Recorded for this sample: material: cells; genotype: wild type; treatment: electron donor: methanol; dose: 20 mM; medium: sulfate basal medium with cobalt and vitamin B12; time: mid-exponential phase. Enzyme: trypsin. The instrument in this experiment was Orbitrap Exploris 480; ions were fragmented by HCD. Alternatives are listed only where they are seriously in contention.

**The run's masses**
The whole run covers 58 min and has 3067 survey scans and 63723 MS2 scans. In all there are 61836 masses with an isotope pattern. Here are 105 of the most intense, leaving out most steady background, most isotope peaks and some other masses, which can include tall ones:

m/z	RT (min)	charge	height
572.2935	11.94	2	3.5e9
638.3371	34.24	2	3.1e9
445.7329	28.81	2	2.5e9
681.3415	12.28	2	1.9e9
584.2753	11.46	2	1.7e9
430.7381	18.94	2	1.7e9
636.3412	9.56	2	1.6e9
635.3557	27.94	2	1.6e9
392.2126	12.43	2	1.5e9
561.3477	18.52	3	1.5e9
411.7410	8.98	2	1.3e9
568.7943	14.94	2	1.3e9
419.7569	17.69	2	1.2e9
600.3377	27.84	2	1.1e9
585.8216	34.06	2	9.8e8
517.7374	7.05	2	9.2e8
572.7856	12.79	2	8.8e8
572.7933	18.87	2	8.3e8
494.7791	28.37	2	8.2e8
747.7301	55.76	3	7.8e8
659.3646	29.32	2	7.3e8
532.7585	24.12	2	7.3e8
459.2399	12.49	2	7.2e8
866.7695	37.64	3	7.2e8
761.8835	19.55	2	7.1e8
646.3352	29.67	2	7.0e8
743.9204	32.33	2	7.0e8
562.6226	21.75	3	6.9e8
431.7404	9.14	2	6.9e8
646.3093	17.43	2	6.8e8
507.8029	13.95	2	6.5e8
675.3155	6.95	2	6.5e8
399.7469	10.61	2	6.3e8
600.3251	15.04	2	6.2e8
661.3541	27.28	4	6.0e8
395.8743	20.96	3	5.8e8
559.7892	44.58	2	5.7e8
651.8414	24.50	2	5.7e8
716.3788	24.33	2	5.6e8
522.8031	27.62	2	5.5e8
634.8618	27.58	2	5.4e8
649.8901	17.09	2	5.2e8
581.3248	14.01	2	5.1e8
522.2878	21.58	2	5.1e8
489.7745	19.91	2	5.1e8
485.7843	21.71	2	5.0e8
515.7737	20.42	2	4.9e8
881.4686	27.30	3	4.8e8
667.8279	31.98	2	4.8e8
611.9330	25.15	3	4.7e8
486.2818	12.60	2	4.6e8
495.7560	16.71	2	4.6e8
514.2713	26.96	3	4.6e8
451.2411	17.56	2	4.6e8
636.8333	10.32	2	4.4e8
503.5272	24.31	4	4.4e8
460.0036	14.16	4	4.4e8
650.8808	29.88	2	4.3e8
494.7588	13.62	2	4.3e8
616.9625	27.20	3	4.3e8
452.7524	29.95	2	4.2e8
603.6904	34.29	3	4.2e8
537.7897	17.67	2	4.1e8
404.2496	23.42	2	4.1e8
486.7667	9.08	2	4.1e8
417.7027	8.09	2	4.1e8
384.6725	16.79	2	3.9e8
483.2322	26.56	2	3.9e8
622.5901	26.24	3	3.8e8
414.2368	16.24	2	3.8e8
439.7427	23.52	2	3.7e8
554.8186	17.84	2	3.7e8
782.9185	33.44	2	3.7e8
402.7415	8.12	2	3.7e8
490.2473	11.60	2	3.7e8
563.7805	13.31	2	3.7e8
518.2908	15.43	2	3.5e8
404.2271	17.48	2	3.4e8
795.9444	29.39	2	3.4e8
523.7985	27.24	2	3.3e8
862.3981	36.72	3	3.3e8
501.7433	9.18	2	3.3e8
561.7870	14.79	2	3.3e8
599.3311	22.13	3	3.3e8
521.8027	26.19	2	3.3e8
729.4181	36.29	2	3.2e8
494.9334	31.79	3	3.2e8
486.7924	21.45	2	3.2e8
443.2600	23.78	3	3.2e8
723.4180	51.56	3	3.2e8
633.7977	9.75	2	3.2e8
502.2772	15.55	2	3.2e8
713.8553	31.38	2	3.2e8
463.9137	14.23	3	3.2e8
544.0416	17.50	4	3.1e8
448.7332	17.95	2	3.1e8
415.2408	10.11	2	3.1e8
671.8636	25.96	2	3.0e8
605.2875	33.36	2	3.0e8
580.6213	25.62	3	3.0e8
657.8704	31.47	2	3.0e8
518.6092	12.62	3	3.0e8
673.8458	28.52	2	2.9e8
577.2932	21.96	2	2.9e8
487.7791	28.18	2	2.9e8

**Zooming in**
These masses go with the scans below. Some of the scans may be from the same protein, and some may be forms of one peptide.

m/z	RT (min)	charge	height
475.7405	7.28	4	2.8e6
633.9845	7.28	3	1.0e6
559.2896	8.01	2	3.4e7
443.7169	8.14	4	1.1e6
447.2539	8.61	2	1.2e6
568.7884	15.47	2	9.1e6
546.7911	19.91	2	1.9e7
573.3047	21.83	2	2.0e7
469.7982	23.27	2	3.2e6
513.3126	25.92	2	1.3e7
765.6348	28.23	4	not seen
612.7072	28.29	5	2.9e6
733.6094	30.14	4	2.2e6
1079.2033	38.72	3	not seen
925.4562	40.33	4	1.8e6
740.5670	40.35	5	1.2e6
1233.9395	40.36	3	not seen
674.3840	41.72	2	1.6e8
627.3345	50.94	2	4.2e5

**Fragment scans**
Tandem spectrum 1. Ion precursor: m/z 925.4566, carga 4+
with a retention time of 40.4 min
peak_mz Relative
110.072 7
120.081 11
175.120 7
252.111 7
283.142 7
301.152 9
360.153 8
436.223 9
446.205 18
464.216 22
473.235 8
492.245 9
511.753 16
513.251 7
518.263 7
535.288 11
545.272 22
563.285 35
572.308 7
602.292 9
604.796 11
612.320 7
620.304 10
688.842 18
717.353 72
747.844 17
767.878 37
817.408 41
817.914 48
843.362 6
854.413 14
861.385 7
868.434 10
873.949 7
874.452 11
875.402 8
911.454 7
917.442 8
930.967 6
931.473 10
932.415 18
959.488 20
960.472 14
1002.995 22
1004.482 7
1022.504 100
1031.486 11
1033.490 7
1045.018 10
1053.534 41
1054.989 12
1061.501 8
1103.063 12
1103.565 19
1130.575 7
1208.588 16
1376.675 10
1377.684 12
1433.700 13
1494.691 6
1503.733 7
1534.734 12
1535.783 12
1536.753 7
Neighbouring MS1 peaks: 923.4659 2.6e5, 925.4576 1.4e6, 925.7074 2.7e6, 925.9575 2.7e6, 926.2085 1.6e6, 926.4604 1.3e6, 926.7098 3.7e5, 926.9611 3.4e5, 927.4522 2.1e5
Rank 1: AGATYVGPNETFTNAVTSGNIVTGPAWPAHPQWMR
Est. probability: 99%
Competing matches: none close
Source protein: Protease (C3Y92_13790, A0A4P6HNA2, Solidesulfovibrio carbinolicus)
Peak assignments:
1022.504 y8
717.353 b8
817.914 y14^2+ iso1
1053.534 y19^2+
817.408 y14^2+
767.878 y13^2+
563.285 b6
1002.995 y18^2+
545.272 y14^3+
464.216 b5
959.488 y17^2+
1103.565 y20^2+ iso1
688.842 y11^2+
446.205 b5-18
1208.588 y9
511.753 y8^2+
854.413 y6
1433.700 y12
1534.734 y13
1103.063 y20^2+
1377.684 y11 iso1
535.288 a6
604.796 y9^2+
874.452 y15^2+ iso1
120.081 immonium F
931.473 y16^2+ iso1
620.304 b7
1376.675 y11
1045.018 y19-17^2+
436.223 a5
602.292 b7-18
492.245 y3
301.152 b4
360.153 int TSGN
1061.501 b11
110.072 immonium H
283.142 b4-18
873.949 y15^2+
175.120 y1
1494.691 b15
930.967 y16^2+

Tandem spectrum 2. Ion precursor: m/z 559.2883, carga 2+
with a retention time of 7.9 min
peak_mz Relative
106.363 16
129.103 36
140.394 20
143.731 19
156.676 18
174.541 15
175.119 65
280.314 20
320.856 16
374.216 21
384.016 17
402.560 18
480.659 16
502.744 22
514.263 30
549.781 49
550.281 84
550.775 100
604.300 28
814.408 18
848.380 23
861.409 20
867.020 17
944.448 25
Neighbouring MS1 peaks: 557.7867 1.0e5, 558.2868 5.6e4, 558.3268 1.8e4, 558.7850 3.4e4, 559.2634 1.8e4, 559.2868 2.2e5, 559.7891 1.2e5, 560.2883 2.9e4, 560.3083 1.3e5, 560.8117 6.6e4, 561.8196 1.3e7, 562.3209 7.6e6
Rank 1: IREDNSVER
Est. probability: 85%
Competing matches: none close
Source protein: Aspartate-semialdehyde dehydrogenase (asd, A0A1M4UMU6, Desulfofundulus australicus)
Peak assignments:
550.775 prec-17^2+
550.281 prec-18^2+
175.119 y1
514.263 b4
604.300 y5
848.380 y7
502.744 y8^2+
814.408 b7

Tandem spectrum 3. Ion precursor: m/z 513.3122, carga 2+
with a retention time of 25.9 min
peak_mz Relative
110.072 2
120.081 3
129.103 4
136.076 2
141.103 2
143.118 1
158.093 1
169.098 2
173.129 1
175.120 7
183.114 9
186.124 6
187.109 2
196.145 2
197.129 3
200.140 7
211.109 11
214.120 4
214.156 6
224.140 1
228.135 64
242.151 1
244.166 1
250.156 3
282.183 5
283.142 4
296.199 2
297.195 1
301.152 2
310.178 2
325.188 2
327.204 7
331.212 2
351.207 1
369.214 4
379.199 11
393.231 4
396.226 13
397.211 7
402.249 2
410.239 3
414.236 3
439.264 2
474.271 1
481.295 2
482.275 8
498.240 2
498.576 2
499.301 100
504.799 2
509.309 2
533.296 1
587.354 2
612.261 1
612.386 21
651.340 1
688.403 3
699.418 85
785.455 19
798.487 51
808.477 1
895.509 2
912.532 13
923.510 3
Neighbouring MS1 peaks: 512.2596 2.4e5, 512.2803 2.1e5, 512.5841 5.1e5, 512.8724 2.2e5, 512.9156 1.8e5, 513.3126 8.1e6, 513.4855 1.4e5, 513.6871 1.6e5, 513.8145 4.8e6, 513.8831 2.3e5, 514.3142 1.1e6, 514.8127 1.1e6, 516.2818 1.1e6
Rank 1: LNVSIPAGVR
Est. probability: 99%
Competing matches: none close
Source protein: Molecular chaperone DnaJ (C3Y92_06820, A0A4V0YQN9, Solidesulfovibrio carbinolicus)
Peak assignments:
499.301 y5
699.418 y7
228.135 b2
798.487 y8
612.386 y6
912.532 y9
396.226 b4-18
211.109 b2-17
482.275 y5-17
327.204 b3
397.211 b4-17
200.140 a2
175.120 y1
186.124 int NV-28
282.183 int IPA
283.142 int NVS-18
214.120 int NV
369.214 int SIPA
250.156 y5^2+
414.236 b4
325.188 int PAGV
141.103 int PA-28
895.509 y9-17
402.249 y4
301.152 int NVS
310.178 b3-17
504.799 prec-17^2+
169.098 int PA
187.109 int VS
331.212 y3
509.309 b5-18
158.093 y1-17

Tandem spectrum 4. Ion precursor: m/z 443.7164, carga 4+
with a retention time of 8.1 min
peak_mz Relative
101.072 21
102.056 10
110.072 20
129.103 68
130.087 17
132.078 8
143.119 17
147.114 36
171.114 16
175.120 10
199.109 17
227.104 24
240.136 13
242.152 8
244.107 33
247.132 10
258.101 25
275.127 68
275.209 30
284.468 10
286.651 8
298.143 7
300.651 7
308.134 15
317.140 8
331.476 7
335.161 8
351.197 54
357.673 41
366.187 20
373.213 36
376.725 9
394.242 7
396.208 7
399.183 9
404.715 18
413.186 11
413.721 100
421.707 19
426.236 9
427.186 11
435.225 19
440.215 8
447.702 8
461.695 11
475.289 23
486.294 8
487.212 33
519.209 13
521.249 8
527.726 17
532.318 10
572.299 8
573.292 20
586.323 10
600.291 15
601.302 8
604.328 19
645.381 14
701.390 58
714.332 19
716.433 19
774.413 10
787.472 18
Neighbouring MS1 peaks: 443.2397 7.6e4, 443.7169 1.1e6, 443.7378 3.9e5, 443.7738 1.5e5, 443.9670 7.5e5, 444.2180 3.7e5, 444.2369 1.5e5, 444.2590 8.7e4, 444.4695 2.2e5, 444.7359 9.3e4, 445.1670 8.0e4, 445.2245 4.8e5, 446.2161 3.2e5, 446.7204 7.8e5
Rank 1: HHPDLNQNDPEAEKK
Est. probability: 99%
Competing matches: none close
Source protein: Molecular chaperone DnaJ (C3Y92_06820, A0A4V0YQN9, Solidesulfovibrio carbinolicus)
Peak assignments:
275.127 b2
129.103 y1-18
701.390 y6
351.197 y6^2+
357.673 b6^2+
147.114 y1
487.212 b4
244.107 b4^2+
275.209 y2
227.104 int PE
475.289 y4
101.072 immonium Q
110.072 immonium H
421.707 b7^2+
714.332 b6
604.328 y5
199.109 int PE-28
130.087 y1-17
527.726 b9-17^2+
600.291 b5
427.186 int PEAE
413.186 b7-17^2+
102.056 immonium E
247.132 a2
586.323 y5-18
521.249 y9-17^2+
440.215 int PDLN
572.299 a5
300.651 b5^2+
298.143 int PEA

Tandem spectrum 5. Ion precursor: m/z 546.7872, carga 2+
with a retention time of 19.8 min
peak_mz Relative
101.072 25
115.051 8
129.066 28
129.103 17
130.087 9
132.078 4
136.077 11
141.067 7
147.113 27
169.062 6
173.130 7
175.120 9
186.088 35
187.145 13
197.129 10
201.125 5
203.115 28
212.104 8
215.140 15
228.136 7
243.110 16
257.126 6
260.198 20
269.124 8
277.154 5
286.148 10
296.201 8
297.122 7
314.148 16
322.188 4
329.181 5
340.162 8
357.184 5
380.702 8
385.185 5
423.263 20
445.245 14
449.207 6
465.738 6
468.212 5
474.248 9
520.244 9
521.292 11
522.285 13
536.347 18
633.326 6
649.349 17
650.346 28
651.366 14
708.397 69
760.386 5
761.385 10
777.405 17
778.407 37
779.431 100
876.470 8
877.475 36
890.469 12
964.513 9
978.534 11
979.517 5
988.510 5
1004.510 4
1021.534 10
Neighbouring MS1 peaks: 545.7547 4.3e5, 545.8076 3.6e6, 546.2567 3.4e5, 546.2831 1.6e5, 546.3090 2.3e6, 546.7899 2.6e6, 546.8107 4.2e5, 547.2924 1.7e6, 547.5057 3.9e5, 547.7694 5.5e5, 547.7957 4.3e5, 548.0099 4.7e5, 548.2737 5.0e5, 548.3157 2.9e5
Rank 1: AGGQAGDLYLK
Est. probability: 90%
Competing matches: none close
Source protein: Molecular chaperone DnaJ (C3Y92_06820, A0A4V0YQN9, Solidesulfovibrio carbinolicus)
Peak assignments:
779.431 y7
708.397 y6
186.088 b3
129.066 b2
147.113 y1
101.072 a2
260.198 y2
423.263 y3
536.347 y4
129.103 y1-18
243.110 int GGQ
314.148 b4
445.245 y8-18^2+
890.469 y8-17
136.077 immonium Y
1021.534 y10
474.248 y9-17^2+
130.087 y1-17
964.513 y9
115.051 int GG
297.122 b4-17
449.207 int GDLY
257.126 int GQA
385.185 b5
277.154 int LY
1004.510 y10-17

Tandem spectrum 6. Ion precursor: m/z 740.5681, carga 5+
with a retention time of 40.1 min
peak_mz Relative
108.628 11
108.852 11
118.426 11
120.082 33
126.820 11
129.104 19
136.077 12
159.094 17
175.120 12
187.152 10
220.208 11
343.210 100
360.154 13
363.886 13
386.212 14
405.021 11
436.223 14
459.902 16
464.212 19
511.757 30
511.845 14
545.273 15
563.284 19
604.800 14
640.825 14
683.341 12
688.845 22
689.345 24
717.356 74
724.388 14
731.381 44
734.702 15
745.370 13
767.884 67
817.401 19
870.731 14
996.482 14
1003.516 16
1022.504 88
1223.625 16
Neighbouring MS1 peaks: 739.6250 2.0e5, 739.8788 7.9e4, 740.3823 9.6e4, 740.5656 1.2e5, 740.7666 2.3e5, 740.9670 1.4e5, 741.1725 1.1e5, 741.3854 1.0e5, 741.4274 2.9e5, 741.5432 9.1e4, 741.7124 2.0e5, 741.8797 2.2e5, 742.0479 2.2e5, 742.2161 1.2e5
Same neutral mass as scan 1, at another charge and at about the same time. Recurring here: scan 1's y1, y8, y8^2+, y9^2+, y11^2+, y13^2+, y14^2+ and y14^3+.
Rank 1: AGATYVGPNETFTNAVTSGNIVTGPAWPAHPQWMR
Est. probability: 90%
Competing matches: none close
Source protein: Protease (C3Y92_13790, A0A4P6HNA2, Solidesulfovibrio carbinolicus)
Peak assignments:
1022.504 y8
717.356 b8
767.884 y13^2+
120.082 immonium F
511.757 y8^2+
689.345 y11^2+ iso1
688.845 y11^2+
464.212 b5
563.284 b6
817.401 y14^2+
159.094 immonium W
545.273 y14^3+
436.223 a5
604.800 y9^2+
360.154 int TSGN
136.077 immonium Y
175.120 y1

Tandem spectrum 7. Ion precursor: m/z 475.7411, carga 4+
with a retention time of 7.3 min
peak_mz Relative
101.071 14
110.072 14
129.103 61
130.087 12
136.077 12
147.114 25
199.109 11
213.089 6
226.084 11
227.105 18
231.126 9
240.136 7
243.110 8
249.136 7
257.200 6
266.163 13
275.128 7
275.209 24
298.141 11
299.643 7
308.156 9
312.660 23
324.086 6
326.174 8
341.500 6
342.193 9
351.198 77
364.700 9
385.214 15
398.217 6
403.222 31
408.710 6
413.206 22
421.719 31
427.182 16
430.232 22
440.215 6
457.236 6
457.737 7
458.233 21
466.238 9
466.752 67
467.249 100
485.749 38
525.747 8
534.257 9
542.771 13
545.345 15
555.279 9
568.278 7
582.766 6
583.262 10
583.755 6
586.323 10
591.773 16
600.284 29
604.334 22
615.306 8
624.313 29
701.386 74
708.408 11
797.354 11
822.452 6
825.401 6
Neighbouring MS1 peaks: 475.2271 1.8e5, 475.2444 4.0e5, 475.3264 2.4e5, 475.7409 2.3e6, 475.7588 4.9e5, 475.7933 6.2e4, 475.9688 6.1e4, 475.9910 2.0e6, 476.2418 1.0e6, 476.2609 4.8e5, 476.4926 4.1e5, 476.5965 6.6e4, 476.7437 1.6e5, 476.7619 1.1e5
Compared with scan 4, the neutral mass is about 128.10 Da heavier. Shared peaks include that scan's y1, y2, y5, y6 and y6^2+. Moved by the same mass, divided by the ion's charge: that scan's b2 to 403.222 (b3 here), b4 to 615.306 (b5 here), b4^2+ to 308.156 (b5^2+ here), b5^2+ to 364.700 (b6^2+ here), b6^2+ to 421.719 (b7^2+ here).
Rank 1: KHHPDLNQNDPEAEKK
Est. probability: 99%
Competing matches: none close
Source protein: Molecular chaperone DnaJ (C3Y92_06820, A0A4V0YQN9, Solidesulfovibrio carbinolicus)
Peak assignments:
351.198 y6^2+
701.386 y6
129.103 y1-18
485.749 b8^2+
421.719 b7^2+
403.222 b3
600.284 b10^2+
147.114 y1
275.209 y2
413.206 b7-17^2+
604.334 y5
227.105 int PE
427.182 int PEAE
591.773 b10-17^2+
385.214 b3-18
110.072 immonium H
101.071 immonium Q
266.163 b2
542.771 b9^2+
130.087 y1-17
298.141 int PEA
199.109 int PE-28
586.323 y5-18
308.156 b5^2+
555.279 int PEAEK
342.193 y6-18^2+
534.257 b9-17^2+
364.700 b6^2+
243.110 int NQ
326.174 int PDL
615.306 b5
249.136 b2-17
299.643 b5-17^2+
568.278 int PDLNQ
275.128 int HH
257.200 y2-18
440.215 int PDLN
213.089 int PD
825.401 b7-17
408.710 y7^2+

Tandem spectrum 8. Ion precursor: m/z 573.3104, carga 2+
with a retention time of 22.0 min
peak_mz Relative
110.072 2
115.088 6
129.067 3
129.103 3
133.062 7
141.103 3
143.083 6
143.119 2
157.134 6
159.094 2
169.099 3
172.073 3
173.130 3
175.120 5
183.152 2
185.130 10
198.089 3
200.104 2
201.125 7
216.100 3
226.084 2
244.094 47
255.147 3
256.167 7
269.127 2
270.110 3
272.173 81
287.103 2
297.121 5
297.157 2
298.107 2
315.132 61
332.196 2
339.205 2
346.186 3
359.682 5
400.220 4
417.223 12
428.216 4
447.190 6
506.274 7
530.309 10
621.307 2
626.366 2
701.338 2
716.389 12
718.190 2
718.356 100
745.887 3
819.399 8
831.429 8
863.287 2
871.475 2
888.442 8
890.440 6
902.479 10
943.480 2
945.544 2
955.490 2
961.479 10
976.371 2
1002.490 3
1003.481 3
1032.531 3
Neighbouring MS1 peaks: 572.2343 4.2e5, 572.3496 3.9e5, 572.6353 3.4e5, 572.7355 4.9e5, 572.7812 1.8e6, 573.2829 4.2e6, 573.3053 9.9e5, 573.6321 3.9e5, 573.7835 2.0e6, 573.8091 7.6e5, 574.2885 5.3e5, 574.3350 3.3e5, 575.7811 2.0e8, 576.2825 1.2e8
Rank 1: LAAATPDFSPR
Est. probability: 90%
Competing matches: none close
Source protein: Molecular chaperone DnaJ (C3Y92_06820, A0A4V0YQN9, Solidesulfovibrio carbinolicus)
Peak assignments:
718.356 y6
272.173 y2
961.479 y9
185.130 b2
819.399 y7
506.274 y4
256.167 b3
890.440 y8
157.134 a2
447.190 int PDFS
175.120 y1
359.682 y6^2+
255.147 y2-17
621.307 y5
Probable co-eluting peptide: AANGDWLANGR (2+, m/z 572.78): b2 143.083, y3 346.186, y4 417.223, y5 530.309, y6 716.389, y8 888.442

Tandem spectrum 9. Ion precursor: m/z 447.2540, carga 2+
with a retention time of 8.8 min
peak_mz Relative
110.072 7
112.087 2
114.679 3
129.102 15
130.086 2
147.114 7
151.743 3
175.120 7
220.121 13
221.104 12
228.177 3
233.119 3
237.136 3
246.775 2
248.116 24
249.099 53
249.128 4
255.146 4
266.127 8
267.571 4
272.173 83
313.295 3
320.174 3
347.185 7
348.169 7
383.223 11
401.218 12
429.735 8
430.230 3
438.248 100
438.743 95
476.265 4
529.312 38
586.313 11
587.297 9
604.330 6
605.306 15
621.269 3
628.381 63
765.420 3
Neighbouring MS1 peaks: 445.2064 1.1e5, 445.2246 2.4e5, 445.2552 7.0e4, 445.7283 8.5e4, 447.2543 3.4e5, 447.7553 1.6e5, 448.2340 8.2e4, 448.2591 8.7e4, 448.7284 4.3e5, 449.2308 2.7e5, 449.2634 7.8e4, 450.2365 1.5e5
Rank 1: no peptide assigned

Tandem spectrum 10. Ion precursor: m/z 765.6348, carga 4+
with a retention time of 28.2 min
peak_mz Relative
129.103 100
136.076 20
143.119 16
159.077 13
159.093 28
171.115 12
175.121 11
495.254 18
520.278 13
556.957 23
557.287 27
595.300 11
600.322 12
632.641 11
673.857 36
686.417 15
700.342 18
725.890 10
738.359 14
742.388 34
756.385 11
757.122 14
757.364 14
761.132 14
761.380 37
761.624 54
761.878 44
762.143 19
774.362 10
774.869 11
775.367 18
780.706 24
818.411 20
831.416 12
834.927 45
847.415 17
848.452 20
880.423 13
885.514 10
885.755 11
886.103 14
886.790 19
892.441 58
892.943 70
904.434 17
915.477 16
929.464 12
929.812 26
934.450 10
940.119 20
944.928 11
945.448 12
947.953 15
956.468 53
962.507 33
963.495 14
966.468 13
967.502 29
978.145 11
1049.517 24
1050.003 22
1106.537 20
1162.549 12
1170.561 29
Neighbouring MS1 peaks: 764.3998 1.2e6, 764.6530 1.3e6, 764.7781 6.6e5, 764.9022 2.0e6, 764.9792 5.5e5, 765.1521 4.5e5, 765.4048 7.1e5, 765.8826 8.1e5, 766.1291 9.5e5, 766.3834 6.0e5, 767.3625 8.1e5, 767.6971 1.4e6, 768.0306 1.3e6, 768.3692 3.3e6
Rank 1: KLYDSLGANWQDGQHFQRPPGFENVR
Est. probability: 99%
Competing matches: none close
Source protein: Molecular chaperone DnaJ (C3Y92_06820, A0A4V0YQN9, Solidesulfovibrio carbinolicus)
Peak assignments:
892.943 y15^2+ iso1
892.441 y15^2+
761.624 prec-17^4+ iso1
956.468 y16^2+
834.927 y14^2+
761.878 prec-17^4+ iso2
761.380 prec-17^4+
673.857 y11^2+
742.388 y12^2+
962.507 b9
1170.561 y20^2+
159.093 immonium W
557.287 y14^3+ iso1
780.706 y20^3+
1049.517 y17^2+
556.957 y14^3+
818.411 y7
940.119 y24^3+
136.076 immonium Y
848.452 b8
1106.537 y18^2+
495.254 y12^3+
847.415 y22^3+
143.119 int LG-28
915.477 y8
947.953 y16-17^2+
761.132 prec-18^4+
520.278 b4
929.464 b24^3+
831.416 b8-17
600.322 y10^2+
171.115 int LG
595.300 y15^3+
175.121 y1
885.755 y23^3+

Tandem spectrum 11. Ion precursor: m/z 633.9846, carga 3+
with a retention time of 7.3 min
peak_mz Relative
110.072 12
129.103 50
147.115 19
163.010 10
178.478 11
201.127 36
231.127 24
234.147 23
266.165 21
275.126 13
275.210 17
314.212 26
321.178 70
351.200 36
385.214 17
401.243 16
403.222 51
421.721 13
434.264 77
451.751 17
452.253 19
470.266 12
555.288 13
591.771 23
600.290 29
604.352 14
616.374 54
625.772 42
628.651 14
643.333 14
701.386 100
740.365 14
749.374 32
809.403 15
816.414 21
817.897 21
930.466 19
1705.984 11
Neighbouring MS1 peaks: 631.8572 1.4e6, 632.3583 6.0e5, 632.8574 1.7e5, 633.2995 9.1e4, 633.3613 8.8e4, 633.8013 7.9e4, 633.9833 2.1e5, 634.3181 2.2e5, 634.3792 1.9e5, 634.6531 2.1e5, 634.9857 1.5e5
Same neutral mass as scan 7, at another charge and at about the same time. Recurring here: scan 7's b2, b3, b7^2+, b10^2+, y1, y2, y6 and y6^2+.
Rank 1: KHHPDLNQNDPEAEKK
Est. probability: 99%
Competing matches: none close
Source protein: Molecular chaperone DnaJ (C3Y92_06820, A0A4V0YQN9, Solidesulfovibrio carbinolicus)
Peak assignments:
701.386 y6
403.222 b3
129.103 y1-18
351.200 y6^2+
749.374 y13^2+
600.290 b10^2+
591.771 b10-17^2+
816.414 y7
266.165 b2
817.897 y14^2+
147.115 y1
930.466 y8
385.214 b3-18
275.210 y2
809.403 y14-17^2+
643.333 y11^2+
740.365 y13-18^2+
555.288 int PEAEK
421.721 b7^2+
275.126 int HH
110.072 immonium H

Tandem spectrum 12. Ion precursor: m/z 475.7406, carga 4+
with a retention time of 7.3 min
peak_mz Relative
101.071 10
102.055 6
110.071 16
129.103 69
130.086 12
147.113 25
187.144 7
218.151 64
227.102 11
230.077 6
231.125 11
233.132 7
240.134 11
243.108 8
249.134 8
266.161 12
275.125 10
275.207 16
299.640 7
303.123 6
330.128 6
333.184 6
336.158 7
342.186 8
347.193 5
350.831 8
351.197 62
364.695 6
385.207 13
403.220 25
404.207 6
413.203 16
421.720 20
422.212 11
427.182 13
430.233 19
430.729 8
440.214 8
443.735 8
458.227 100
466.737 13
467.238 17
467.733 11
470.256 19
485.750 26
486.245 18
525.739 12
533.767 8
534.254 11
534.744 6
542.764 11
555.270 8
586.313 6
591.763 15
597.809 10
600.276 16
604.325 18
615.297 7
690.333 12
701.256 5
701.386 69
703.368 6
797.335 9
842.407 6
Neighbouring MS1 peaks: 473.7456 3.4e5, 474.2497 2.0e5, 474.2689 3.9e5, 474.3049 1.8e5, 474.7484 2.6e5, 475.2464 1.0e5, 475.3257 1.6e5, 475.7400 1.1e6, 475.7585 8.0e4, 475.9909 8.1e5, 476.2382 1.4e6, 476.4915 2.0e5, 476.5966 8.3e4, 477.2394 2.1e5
The same neutral mass as scan 11, at another charge and at about the same time. The peaks in common include that scan's b2, b3, b7^2+, b10^2+, y1, y2, y6 and y6^2+.
Rank 1: KHHPDLNQNDPEAEKK
Est. probability: 99%
Competing matches: none close
Source protein: Molecular chaperone DnaJ (C3Y92_06820, A0A4V0YQN9, Solidesulfovibrio carbinolicus)
Peak assignments:
458.227 int EAEK
129.103 y1-18
701.386 y6
351.197 y6^2+
485.750 b8^2+
147.113 y1
403.220 b3
421.720 b7^2+
604.325 y5
275.207 y2
413.203 b7-17^2+
110.071 immonium H
600.276 b10^2+
591.763 b10-17^2+
385.207 b3-18
427.182 int PEAE
130.086 y1-17
266.161 b2
534.254 b9-17^2+
227.102 int PE
542.764 b9^2+
101.071 immonium Q
275.125 int HH
243.108 int NQ
342.186 y6-18^2+
440.214 int PDLN
533.767 b9-18^2+
249.134 b2-17
299.640 b5-17^2+
615.297 b5
102.055 immonium E
586.313 y5-18
330.128 int EAE
230.077 int ND
364.695 b6^2+

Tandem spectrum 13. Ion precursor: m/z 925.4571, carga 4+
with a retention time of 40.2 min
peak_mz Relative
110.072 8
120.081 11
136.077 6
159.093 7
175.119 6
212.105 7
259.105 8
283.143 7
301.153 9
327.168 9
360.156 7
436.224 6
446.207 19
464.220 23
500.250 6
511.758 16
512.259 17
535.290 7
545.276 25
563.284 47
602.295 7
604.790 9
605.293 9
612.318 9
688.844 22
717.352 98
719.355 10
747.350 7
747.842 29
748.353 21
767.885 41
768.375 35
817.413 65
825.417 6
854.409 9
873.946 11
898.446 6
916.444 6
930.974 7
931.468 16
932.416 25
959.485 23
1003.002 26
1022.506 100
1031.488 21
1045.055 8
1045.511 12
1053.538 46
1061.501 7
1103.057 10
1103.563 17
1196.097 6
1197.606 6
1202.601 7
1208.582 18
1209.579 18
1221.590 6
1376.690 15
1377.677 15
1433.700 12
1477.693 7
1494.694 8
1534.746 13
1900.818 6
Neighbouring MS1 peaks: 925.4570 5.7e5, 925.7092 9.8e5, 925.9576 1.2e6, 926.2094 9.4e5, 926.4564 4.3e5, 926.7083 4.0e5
The same precursor as scan 1 and at about the same time. Recurring here: that scan's y14^2+, y14^3+, y15^2+, y16^2+, y17^2+, y18^2+, y19^2+ and y20^2+.
Rank 1: AGATYVGPNETFTNAVTSGNIVTGPAWPAHPQWMR
Est. probability: 99%
Competing matches: none close
Source protein: Protease (C3Y92_13790, A0A4P6HNA2, Solidesulfovibrio carbinolicus)
Peak assignments:
1022.506 y8
717.352 b8
817.413 y14^2+
563.284 b6
1053.538 y19^2+
767.885 y13^2+
1003.002 y18^2+
545.276 y14^3+
464.220 b5
959.485 y17^2+
688.844 y11^2+
446.207 b5-18
1209.579 b12 iso1
1208.582 b12
1103.563 y20^2+ iso1
512.259 y13^3+
511.758 y8^2+
1376.690 y11
1534.746 y13
1433.700 y12
873.946 y15^2+
120.081 immonium F
1103.057 y20^2+
605.293 y9^2+ iso1
301.153 b4
327.168 int TGPA
854.409 y6
604.790 y9^2+
1494.694 b15
110.072 immonium H
259.105 int SGN
283.143 b4-18
602.295 b7-18
930.974 y16^2+
159.093 immonium W
360.156 int TSGN
535.290 a6
1061.501 b11
1477.693 b15-17
212.105 int PN
175.119 y1
436.224 a5
136.077 immonium Y

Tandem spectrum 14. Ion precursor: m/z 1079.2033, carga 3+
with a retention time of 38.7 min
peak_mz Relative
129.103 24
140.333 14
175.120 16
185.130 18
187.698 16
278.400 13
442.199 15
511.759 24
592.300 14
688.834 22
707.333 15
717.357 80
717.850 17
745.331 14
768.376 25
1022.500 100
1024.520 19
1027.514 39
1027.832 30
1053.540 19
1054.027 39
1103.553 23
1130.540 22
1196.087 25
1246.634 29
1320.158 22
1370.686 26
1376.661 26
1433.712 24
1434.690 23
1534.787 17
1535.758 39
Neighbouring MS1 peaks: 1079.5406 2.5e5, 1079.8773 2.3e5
Relative to scan 1, this peptide measures about 463.21 Da lighter. The peaks in common include scan 1's y1, y8, y8^2+, y11, y11^2+, y12 and y19^2+.
Rank 1: VGPNETFTNAVTSGNIVTGPAWPAHPQWMR
Est. probability: 60%
Competing matches: none close
Source protein: Protease (C3Y92_13790, A0A4P6HNA2, Solidesulfovibrio carbinolicus), if the peptide is right
Peak assignments:
1022.500 y8
717.357 y5
1376.661 y11
129.103 a2
511.759 y8^2+
1433.712 y12
1434.690 y26^2+
1130.540 b11
688.834 y11^2+
1053.540 y19^2+
175.120 y1

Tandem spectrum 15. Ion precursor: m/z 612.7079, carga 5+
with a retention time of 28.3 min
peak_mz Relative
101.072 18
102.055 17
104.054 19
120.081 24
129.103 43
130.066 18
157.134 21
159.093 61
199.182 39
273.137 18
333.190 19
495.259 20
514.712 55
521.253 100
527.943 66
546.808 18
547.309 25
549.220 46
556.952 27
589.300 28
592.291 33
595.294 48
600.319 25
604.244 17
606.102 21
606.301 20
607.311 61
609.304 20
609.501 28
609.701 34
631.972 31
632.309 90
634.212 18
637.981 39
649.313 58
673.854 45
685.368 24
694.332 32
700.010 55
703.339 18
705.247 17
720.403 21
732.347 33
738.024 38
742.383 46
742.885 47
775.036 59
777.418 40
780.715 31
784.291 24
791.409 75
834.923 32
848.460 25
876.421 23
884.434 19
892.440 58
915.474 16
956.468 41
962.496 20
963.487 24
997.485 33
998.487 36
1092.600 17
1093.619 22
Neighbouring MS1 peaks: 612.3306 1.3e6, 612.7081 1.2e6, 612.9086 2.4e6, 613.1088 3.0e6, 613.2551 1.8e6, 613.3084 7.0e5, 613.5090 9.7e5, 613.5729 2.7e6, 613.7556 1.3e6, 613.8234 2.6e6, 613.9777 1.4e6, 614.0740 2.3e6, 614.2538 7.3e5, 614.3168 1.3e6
Same neutral mass as scan 10, at another charge and at about the same time. Shared peaks include scan 10's y12^2+, y12^3+, y14^2+, y14^3+, y15^2+, y15^3+, y16^2+ and y20^3+.
Rank 1: KLYDSLGANWQDGQHFQRPPGFENVR
Est. probability: 90%
Competing matches: none close
Source protein: Molecular chaperone DnaJ (C3Y92_06820, A0A4V0YQN9, Solidesulfovibrio carbinolicus)
Peak assignments:
607.311 b5
159.093 immonium W
892.440 y15^2+
700.010 y17^3+
595.294 y15^3+
742.885 y12^2+ iso1
742.383 y12^2+
673.854 y11^2+
956.468 y16^2+
777.418 b7
637.981 y16^3+
738.024 y18^3+
609.701 prec-17^5+ iso2
834.923 y14^2+
780.715 y20^3+
589.300 b5-18
609.501 prec-17^5+ iso1
556.952 y14^3+
848.460 b8
600.319 y10^2+
120.081 immonium F
720.403 b6
495.259 y12^3+
962.496 b9
609.304 prec-17^5+
101.072 immonium Q
102.055 immonium E
915.474 y8

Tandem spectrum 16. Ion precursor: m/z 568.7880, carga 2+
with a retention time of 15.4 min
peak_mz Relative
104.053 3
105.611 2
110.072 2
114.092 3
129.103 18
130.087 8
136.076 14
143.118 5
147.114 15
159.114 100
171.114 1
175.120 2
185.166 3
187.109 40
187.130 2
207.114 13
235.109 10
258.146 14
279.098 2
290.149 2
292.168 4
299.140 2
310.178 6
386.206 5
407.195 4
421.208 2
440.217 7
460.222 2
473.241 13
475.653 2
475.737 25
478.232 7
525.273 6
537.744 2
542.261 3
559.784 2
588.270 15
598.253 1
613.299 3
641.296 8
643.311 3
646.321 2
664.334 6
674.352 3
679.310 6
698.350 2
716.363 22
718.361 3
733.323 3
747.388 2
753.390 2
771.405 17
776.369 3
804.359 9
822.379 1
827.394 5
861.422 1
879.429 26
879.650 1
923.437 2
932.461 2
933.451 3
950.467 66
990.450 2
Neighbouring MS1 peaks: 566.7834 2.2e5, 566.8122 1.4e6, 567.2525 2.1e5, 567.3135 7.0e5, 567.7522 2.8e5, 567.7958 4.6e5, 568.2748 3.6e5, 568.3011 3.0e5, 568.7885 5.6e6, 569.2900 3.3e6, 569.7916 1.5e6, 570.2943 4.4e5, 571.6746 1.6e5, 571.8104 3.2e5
Rank 1: SVAYKDYYK
Est. probability: 99%
Competing matches: none close
Source protein: Molecular chaperone DnaJ (C3Y92_06820, A0A4V0YQN9, Solidesulfovibrio carbinolicus)
Peak assignments:
159.114 a2
950.467 y7
187.109 b2
879.429 y6
475.737 y7^2+
716.363 y5
129.103 y1-18
588.270 y4
147.114 y1
136.076 immonium Y
258.146 b3
207.114 int AY-28
473.241 y3
235.109 int AY
130.087 y1-17
478.232 int AYKD
440.217 y6^2+
525.273 y8^2+
310.178 y2
664.334 b6
827.394 b7
143.118 int VA-28
407.195 int YKD
292.168 y2-18
421.208 b4
698.350 y5-18
559.784 prec-18^2+
932.461 y7-18
279.098 int DY
646.321 b6-18
171.114 int VA
861.422 y6-18

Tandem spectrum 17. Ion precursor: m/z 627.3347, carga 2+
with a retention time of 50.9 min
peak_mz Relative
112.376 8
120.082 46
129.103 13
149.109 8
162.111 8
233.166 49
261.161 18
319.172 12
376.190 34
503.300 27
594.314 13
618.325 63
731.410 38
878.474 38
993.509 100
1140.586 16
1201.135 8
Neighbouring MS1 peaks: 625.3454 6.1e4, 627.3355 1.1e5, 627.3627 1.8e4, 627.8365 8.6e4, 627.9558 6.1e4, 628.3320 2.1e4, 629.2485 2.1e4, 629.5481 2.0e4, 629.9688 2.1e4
Rank 1: LFDFLDALSGR
Est. probability: 99%
Competing matches: none close
Source protein: M23 family peptidase (C3Y92_01080, A0A4P6HGM4, Solidesulfovibrio carbinolicus)
Peak assignments:
993.509 y9
618.325 y6
233.166 a2
120.082 immonium F
731.410 y7
878.474 y8
376.190 b3
503.300 y5
261.161 b2
1140.586 y10
319.172 y3

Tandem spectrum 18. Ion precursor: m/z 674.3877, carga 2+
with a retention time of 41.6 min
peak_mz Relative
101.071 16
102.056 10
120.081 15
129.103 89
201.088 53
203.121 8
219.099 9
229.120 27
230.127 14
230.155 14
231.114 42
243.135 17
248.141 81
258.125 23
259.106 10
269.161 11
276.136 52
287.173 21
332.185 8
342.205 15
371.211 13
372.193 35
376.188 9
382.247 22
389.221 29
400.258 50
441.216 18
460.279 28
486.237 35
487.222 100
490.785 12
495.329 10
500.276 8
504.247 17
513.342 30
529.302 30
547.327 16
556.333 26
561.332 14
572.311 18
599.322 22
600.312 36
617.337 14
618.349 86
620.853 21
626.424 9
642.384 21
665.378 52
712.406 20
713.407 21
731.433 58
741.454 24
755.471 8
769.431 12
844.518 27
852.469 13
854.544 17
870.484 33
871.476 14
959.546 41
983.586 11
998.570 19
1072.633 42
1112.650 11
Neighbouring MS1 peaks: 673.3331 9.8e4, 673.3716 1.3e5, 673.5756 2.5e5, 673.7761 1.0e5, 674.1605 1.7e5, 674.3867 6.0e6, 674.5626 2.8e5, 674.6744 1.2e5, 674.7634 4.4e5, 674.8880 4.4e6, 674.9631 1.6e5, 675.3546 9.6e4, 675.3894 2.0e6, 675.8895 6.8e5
Rank 1: QFLDLLGTKIEA
Est. probability: 99%
Competing matches: none close
Source protein: Protease (C3Y92_13790, A0A4P6HNA2, Solidesulfovibrio carbinolicus)
Peak assignments:
487.222 b4-17
618.349 y6
248.141 a2
731.433 y7
201.088 y2-18
276.136 b2
665.378 prec-18^2+
400.258 int LGTK
1072.633 y10
959.546 y9
600.312 b5-17
372.193 b3-17
486.237 b4-18
870.484 b8-18
389.221 b3
460.279 y4
229.120 int LD
844.518 y8
556.333 b10-18^2+
258.125 b2-18
599.322 b5-18
287.173 int GTK
620.853 b11-18^2+
712.406 b6-18
998.570 b9-18
504.247 b4
243.135 int IE
101.071 a1
120.081 immonium F
342.205 int LDL
561.332 y5
617.337 b5
371.211 b3-18
769.431 b7-18
1112.650 b10-17
269.161 int GTK-18
259.106 b2-17
102.056 immonium E
376.188 int FLD
219.099 y2
332.185 y3

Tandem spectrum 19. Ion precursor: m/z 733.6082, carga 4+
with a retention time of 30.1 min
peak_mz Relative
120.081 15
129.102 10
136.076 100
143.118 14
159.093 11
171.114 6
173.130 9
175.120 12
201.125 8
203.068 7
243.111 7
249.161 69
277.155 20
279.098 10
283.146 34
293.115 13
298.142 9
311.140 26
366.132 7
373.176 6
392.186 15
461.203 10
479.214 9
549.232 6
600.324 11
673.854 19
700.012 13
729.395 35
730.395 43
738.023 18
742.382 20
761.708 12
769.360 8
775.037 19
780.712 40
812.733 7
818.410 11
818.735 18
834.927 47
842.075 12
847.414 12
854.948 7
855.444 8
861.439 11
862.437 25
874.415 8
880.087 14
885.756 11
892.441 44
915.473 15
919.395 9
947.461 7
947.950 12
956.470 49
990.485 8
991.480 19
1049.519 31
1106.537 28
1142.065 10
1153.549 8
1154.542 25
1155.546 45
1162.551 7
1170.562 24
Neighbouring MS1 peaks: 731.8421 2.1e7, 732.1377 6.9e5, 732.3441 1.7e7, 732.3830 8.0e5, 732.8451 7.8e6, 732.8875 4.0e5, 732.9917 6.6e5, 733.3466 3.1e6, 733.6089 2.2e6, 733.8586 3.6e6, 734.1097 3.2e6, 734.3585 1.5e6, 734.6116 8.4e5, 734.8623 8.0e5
Against scan 15, the neutral mass is about 128.10 Da lighter. Shared peaks include scan 15's y11^2+, y12^2+, y14^2+, y15^2+, y16^2+, y17^3+, y18^3+ and y20^3+. Shifted by that mass: that scan's b5 to 479.214 (b4 here).
Rank 1: LYDSLGANWQDGQHFQRPPGFENVR
Est. probability: 99%
Competing matches: none close
Source protein: Molecular chaperone DnaJ (C3Y92_06820, A0A4V0YQN9, Solidesulfovibrio carbinolicus)
Peak assignments:
136.076 immonium Y
249.161 a2
956.470 y16^2+
834.927 y14^2+
892.441 y15^2+
780.712 y20^3+
1049.519 y17^2+
1106.537 y18^2+
1170.562 y20^2+
742.382 y12^2+
277.155 b2
673.854 y11^2+
738.023 y18^3+
915.473 y8
392.186 b3
120.081 immonium F
143.118 int LG-28
700.012 y17^3+
947.950 y16-17^2+
175.120 y1
761.708 y19^3+
847.414 y22^3+
600.324 y10^2+
885.756 y23^3+
159.093 immonium W
818.410 y7
461.203 b4-18
279.098 int YD
1142.065 y19^2+
173.130 int SL-28
479.214 b4
201.125 int SL
203.068 int DS
947.461 y16-18^2+
243.111 int GAN
366.132 int YDS
171.114 int LG
373.176 int DSLG

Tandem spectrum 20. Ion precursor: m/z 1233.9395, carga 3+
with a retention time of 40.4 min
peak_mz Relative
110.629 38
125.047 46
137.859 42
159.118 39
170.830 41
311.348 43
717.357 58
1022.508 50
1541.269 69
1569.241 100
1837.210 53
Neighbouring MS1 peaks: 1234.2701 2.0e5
Rank 1: AGATYVGPNETFTNAVTSGNIVTGPAWPAHPQWMR via the M+1 peak
Est. probability: 15%
Competing matches: AGATYVGPNETFTNAVTSGN(deam)IVTGPAWPAHPQWMR, 15%; AGATYVGPN(deam)ETFTNAVTSGNIVTGPAWPAHPQWMR, 15%; AGATYVGPNETFTN(deam)AVTSGNIVTGPAWPAHPQWMR, 15%
The extra dalton could be deamidation or an isotope peak.
Source protein: Protease (C3Y92_13790, A0A4P6HNA2, Solidesulfovibrio carbinolicus), if the peptide is right
Peak assignments under the best match:
717.357 b8
1022.508 y8

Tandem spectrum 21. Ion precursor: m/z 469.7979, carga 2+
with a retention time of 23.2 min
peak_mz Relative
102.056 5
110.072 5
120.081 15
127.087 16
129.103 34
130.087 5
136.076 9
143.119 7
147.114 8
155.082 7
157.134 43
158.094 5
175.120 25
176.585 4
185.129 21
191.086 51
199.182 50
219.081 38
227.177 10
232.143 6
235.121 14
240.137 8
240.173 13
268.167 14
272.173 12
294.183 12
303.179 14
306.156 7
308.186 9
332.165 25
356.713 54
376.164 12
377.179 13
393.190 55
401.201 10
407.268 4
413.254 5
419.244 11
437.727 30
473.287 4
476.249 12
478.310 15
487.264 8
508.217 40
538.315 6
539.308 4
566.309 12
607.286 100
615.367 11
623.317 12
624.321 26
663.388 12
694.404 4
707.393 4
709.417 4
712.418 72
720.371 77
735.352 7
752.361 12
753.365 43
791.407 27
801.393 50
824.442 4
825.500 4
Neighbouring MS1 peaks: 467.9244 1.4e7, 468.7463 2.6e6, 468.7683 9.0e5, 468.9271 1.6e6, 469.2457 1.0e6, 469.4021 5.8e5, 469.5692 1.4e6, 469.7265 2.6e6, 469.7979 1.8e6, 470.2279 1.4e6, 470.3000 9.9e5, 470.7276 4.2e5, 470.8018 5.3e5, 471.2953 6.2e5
Rank 1: ILPHALFK
Est. probability: 99%
Competing matches: none close
Source protein: Molecular chaperone DnaJ (C3Y92_06820, A0A4V0YQN9, Solidesulfovibrio carbinolicus)
Peak assignments:
712.418 y6
356.713 y6^2+
199.182 a2
129.103 y1-18
120.081 immonium F
566.309 int PHALF
294.183 y2
615.367 y5
419.244 int LPHA
227.177 b2
308.186 y5^2+
147.114 y1
306.156 int PHA
130.087 y1-17
413.254 y7^2+
110.072 immonium H
825.500 y7
407.268 y3

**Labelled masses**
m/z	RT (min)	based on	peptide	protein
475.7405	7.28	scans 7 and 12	KHHPDLNQNDPEAEKK	Molecular chaperone DnaJ (A0A4V0YQN9)
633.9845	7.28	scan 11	KHHPDLNQNDPEAEKK	Molecular chaperone DnaJ (A0A4V0YQN9)
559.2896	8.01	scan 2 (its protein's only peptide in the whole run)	IREDNSVER	asd (rests on one peptide)
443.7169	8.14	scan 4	HHPDLNQNDPEAEKK	Molecular chaperone DnaJ (A0A4V0YQN9)
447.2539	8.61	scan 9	unknown	-
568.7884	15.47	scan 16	SVAYKDYYK	Molecular chaperone DnaJ (A0A4V0YQN9)
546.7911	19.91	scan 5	AGGQAGDLYLK	Molecular chaperone DnaJ (A0A4V0YQN9)
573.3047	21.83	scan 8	LAAATPDFSPR	Molecular chaperone DnaJ (A0A4V0YQN9)
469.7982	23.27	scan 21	ILPHALFK	Molecular chaperone DnaJ (A0A4V0YQN9)
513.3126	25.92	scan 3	LNVSIPAGVR	Molecular chaperone DnaJ (A0A4V0YQN9)
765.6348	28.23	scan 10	KLYDSLGANWQDGQHFQRPPGFENVR	Molecular chaperone DnaJ (A0A4V0YQN9)
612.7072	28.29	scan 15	KLYDSLGANWQDGQHFQRPPGFENVR	Molecular chaperone DnaJ (A0A4V0YQN9)
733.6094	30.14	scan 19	LYDSLGANWQDGQHFQRPPGFENVR	Molecular chaperone DnaJ (A0A4V0YQN9)
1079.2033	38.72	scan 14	VGPNETFTNAVTSGNIVTGPAWPAHPQWMR (uncertain)	Protease (A0A4P6HNA2), if the peptide is right
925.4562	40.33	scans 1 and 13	AGATYVGPNETFTNAVTSGNIVTGPAWPAHPQWMR	Protease (A0A4P6HNA2)
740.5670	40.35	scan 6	AGATYVGPNETFTNAVTSGNIVTGPAWPAHPQWMR	Protease (A0A4P6HNA2)
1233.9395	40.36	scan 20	AGATYVGPNETFTNAVTSGNIVTGPAWPAHPQWMR via the M+1 peak (only a guess)	Protease (A0A4P6HNA2), if the peptide is right
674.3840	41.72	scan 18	QFLDLLGTKIEA	Protease (A0A4P6HNA2)
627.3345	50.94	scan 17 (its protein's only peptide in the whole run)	LFDFLDALSGR	M23 family peptidase (A0A4P6HGM4) (rests on one peptide)

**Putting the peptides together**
- Scans 1, 6, 13 and 18: 2 peptides of Protease (C3Y92_13790, A0A4P6HNA2, Solidesulfovibrio carbinolicus). These scans cover residues 149-195 of its 195 residues. Scans 14 and 20 may belong here too.
- Scans 3, 4, 5, 7, 8, 10, 11, 12, 15, 16, 19 and 21: 9 peptides of Molecular chaperone DnaJ (C3Y92_06820, A0A4V0YQN9, Solidesulfovibrio carbinolicus). These scans cover residues 2-10, 33-48, 66-91, 200-209, 225-235, 238-245 and 330-340 of its 342 residues.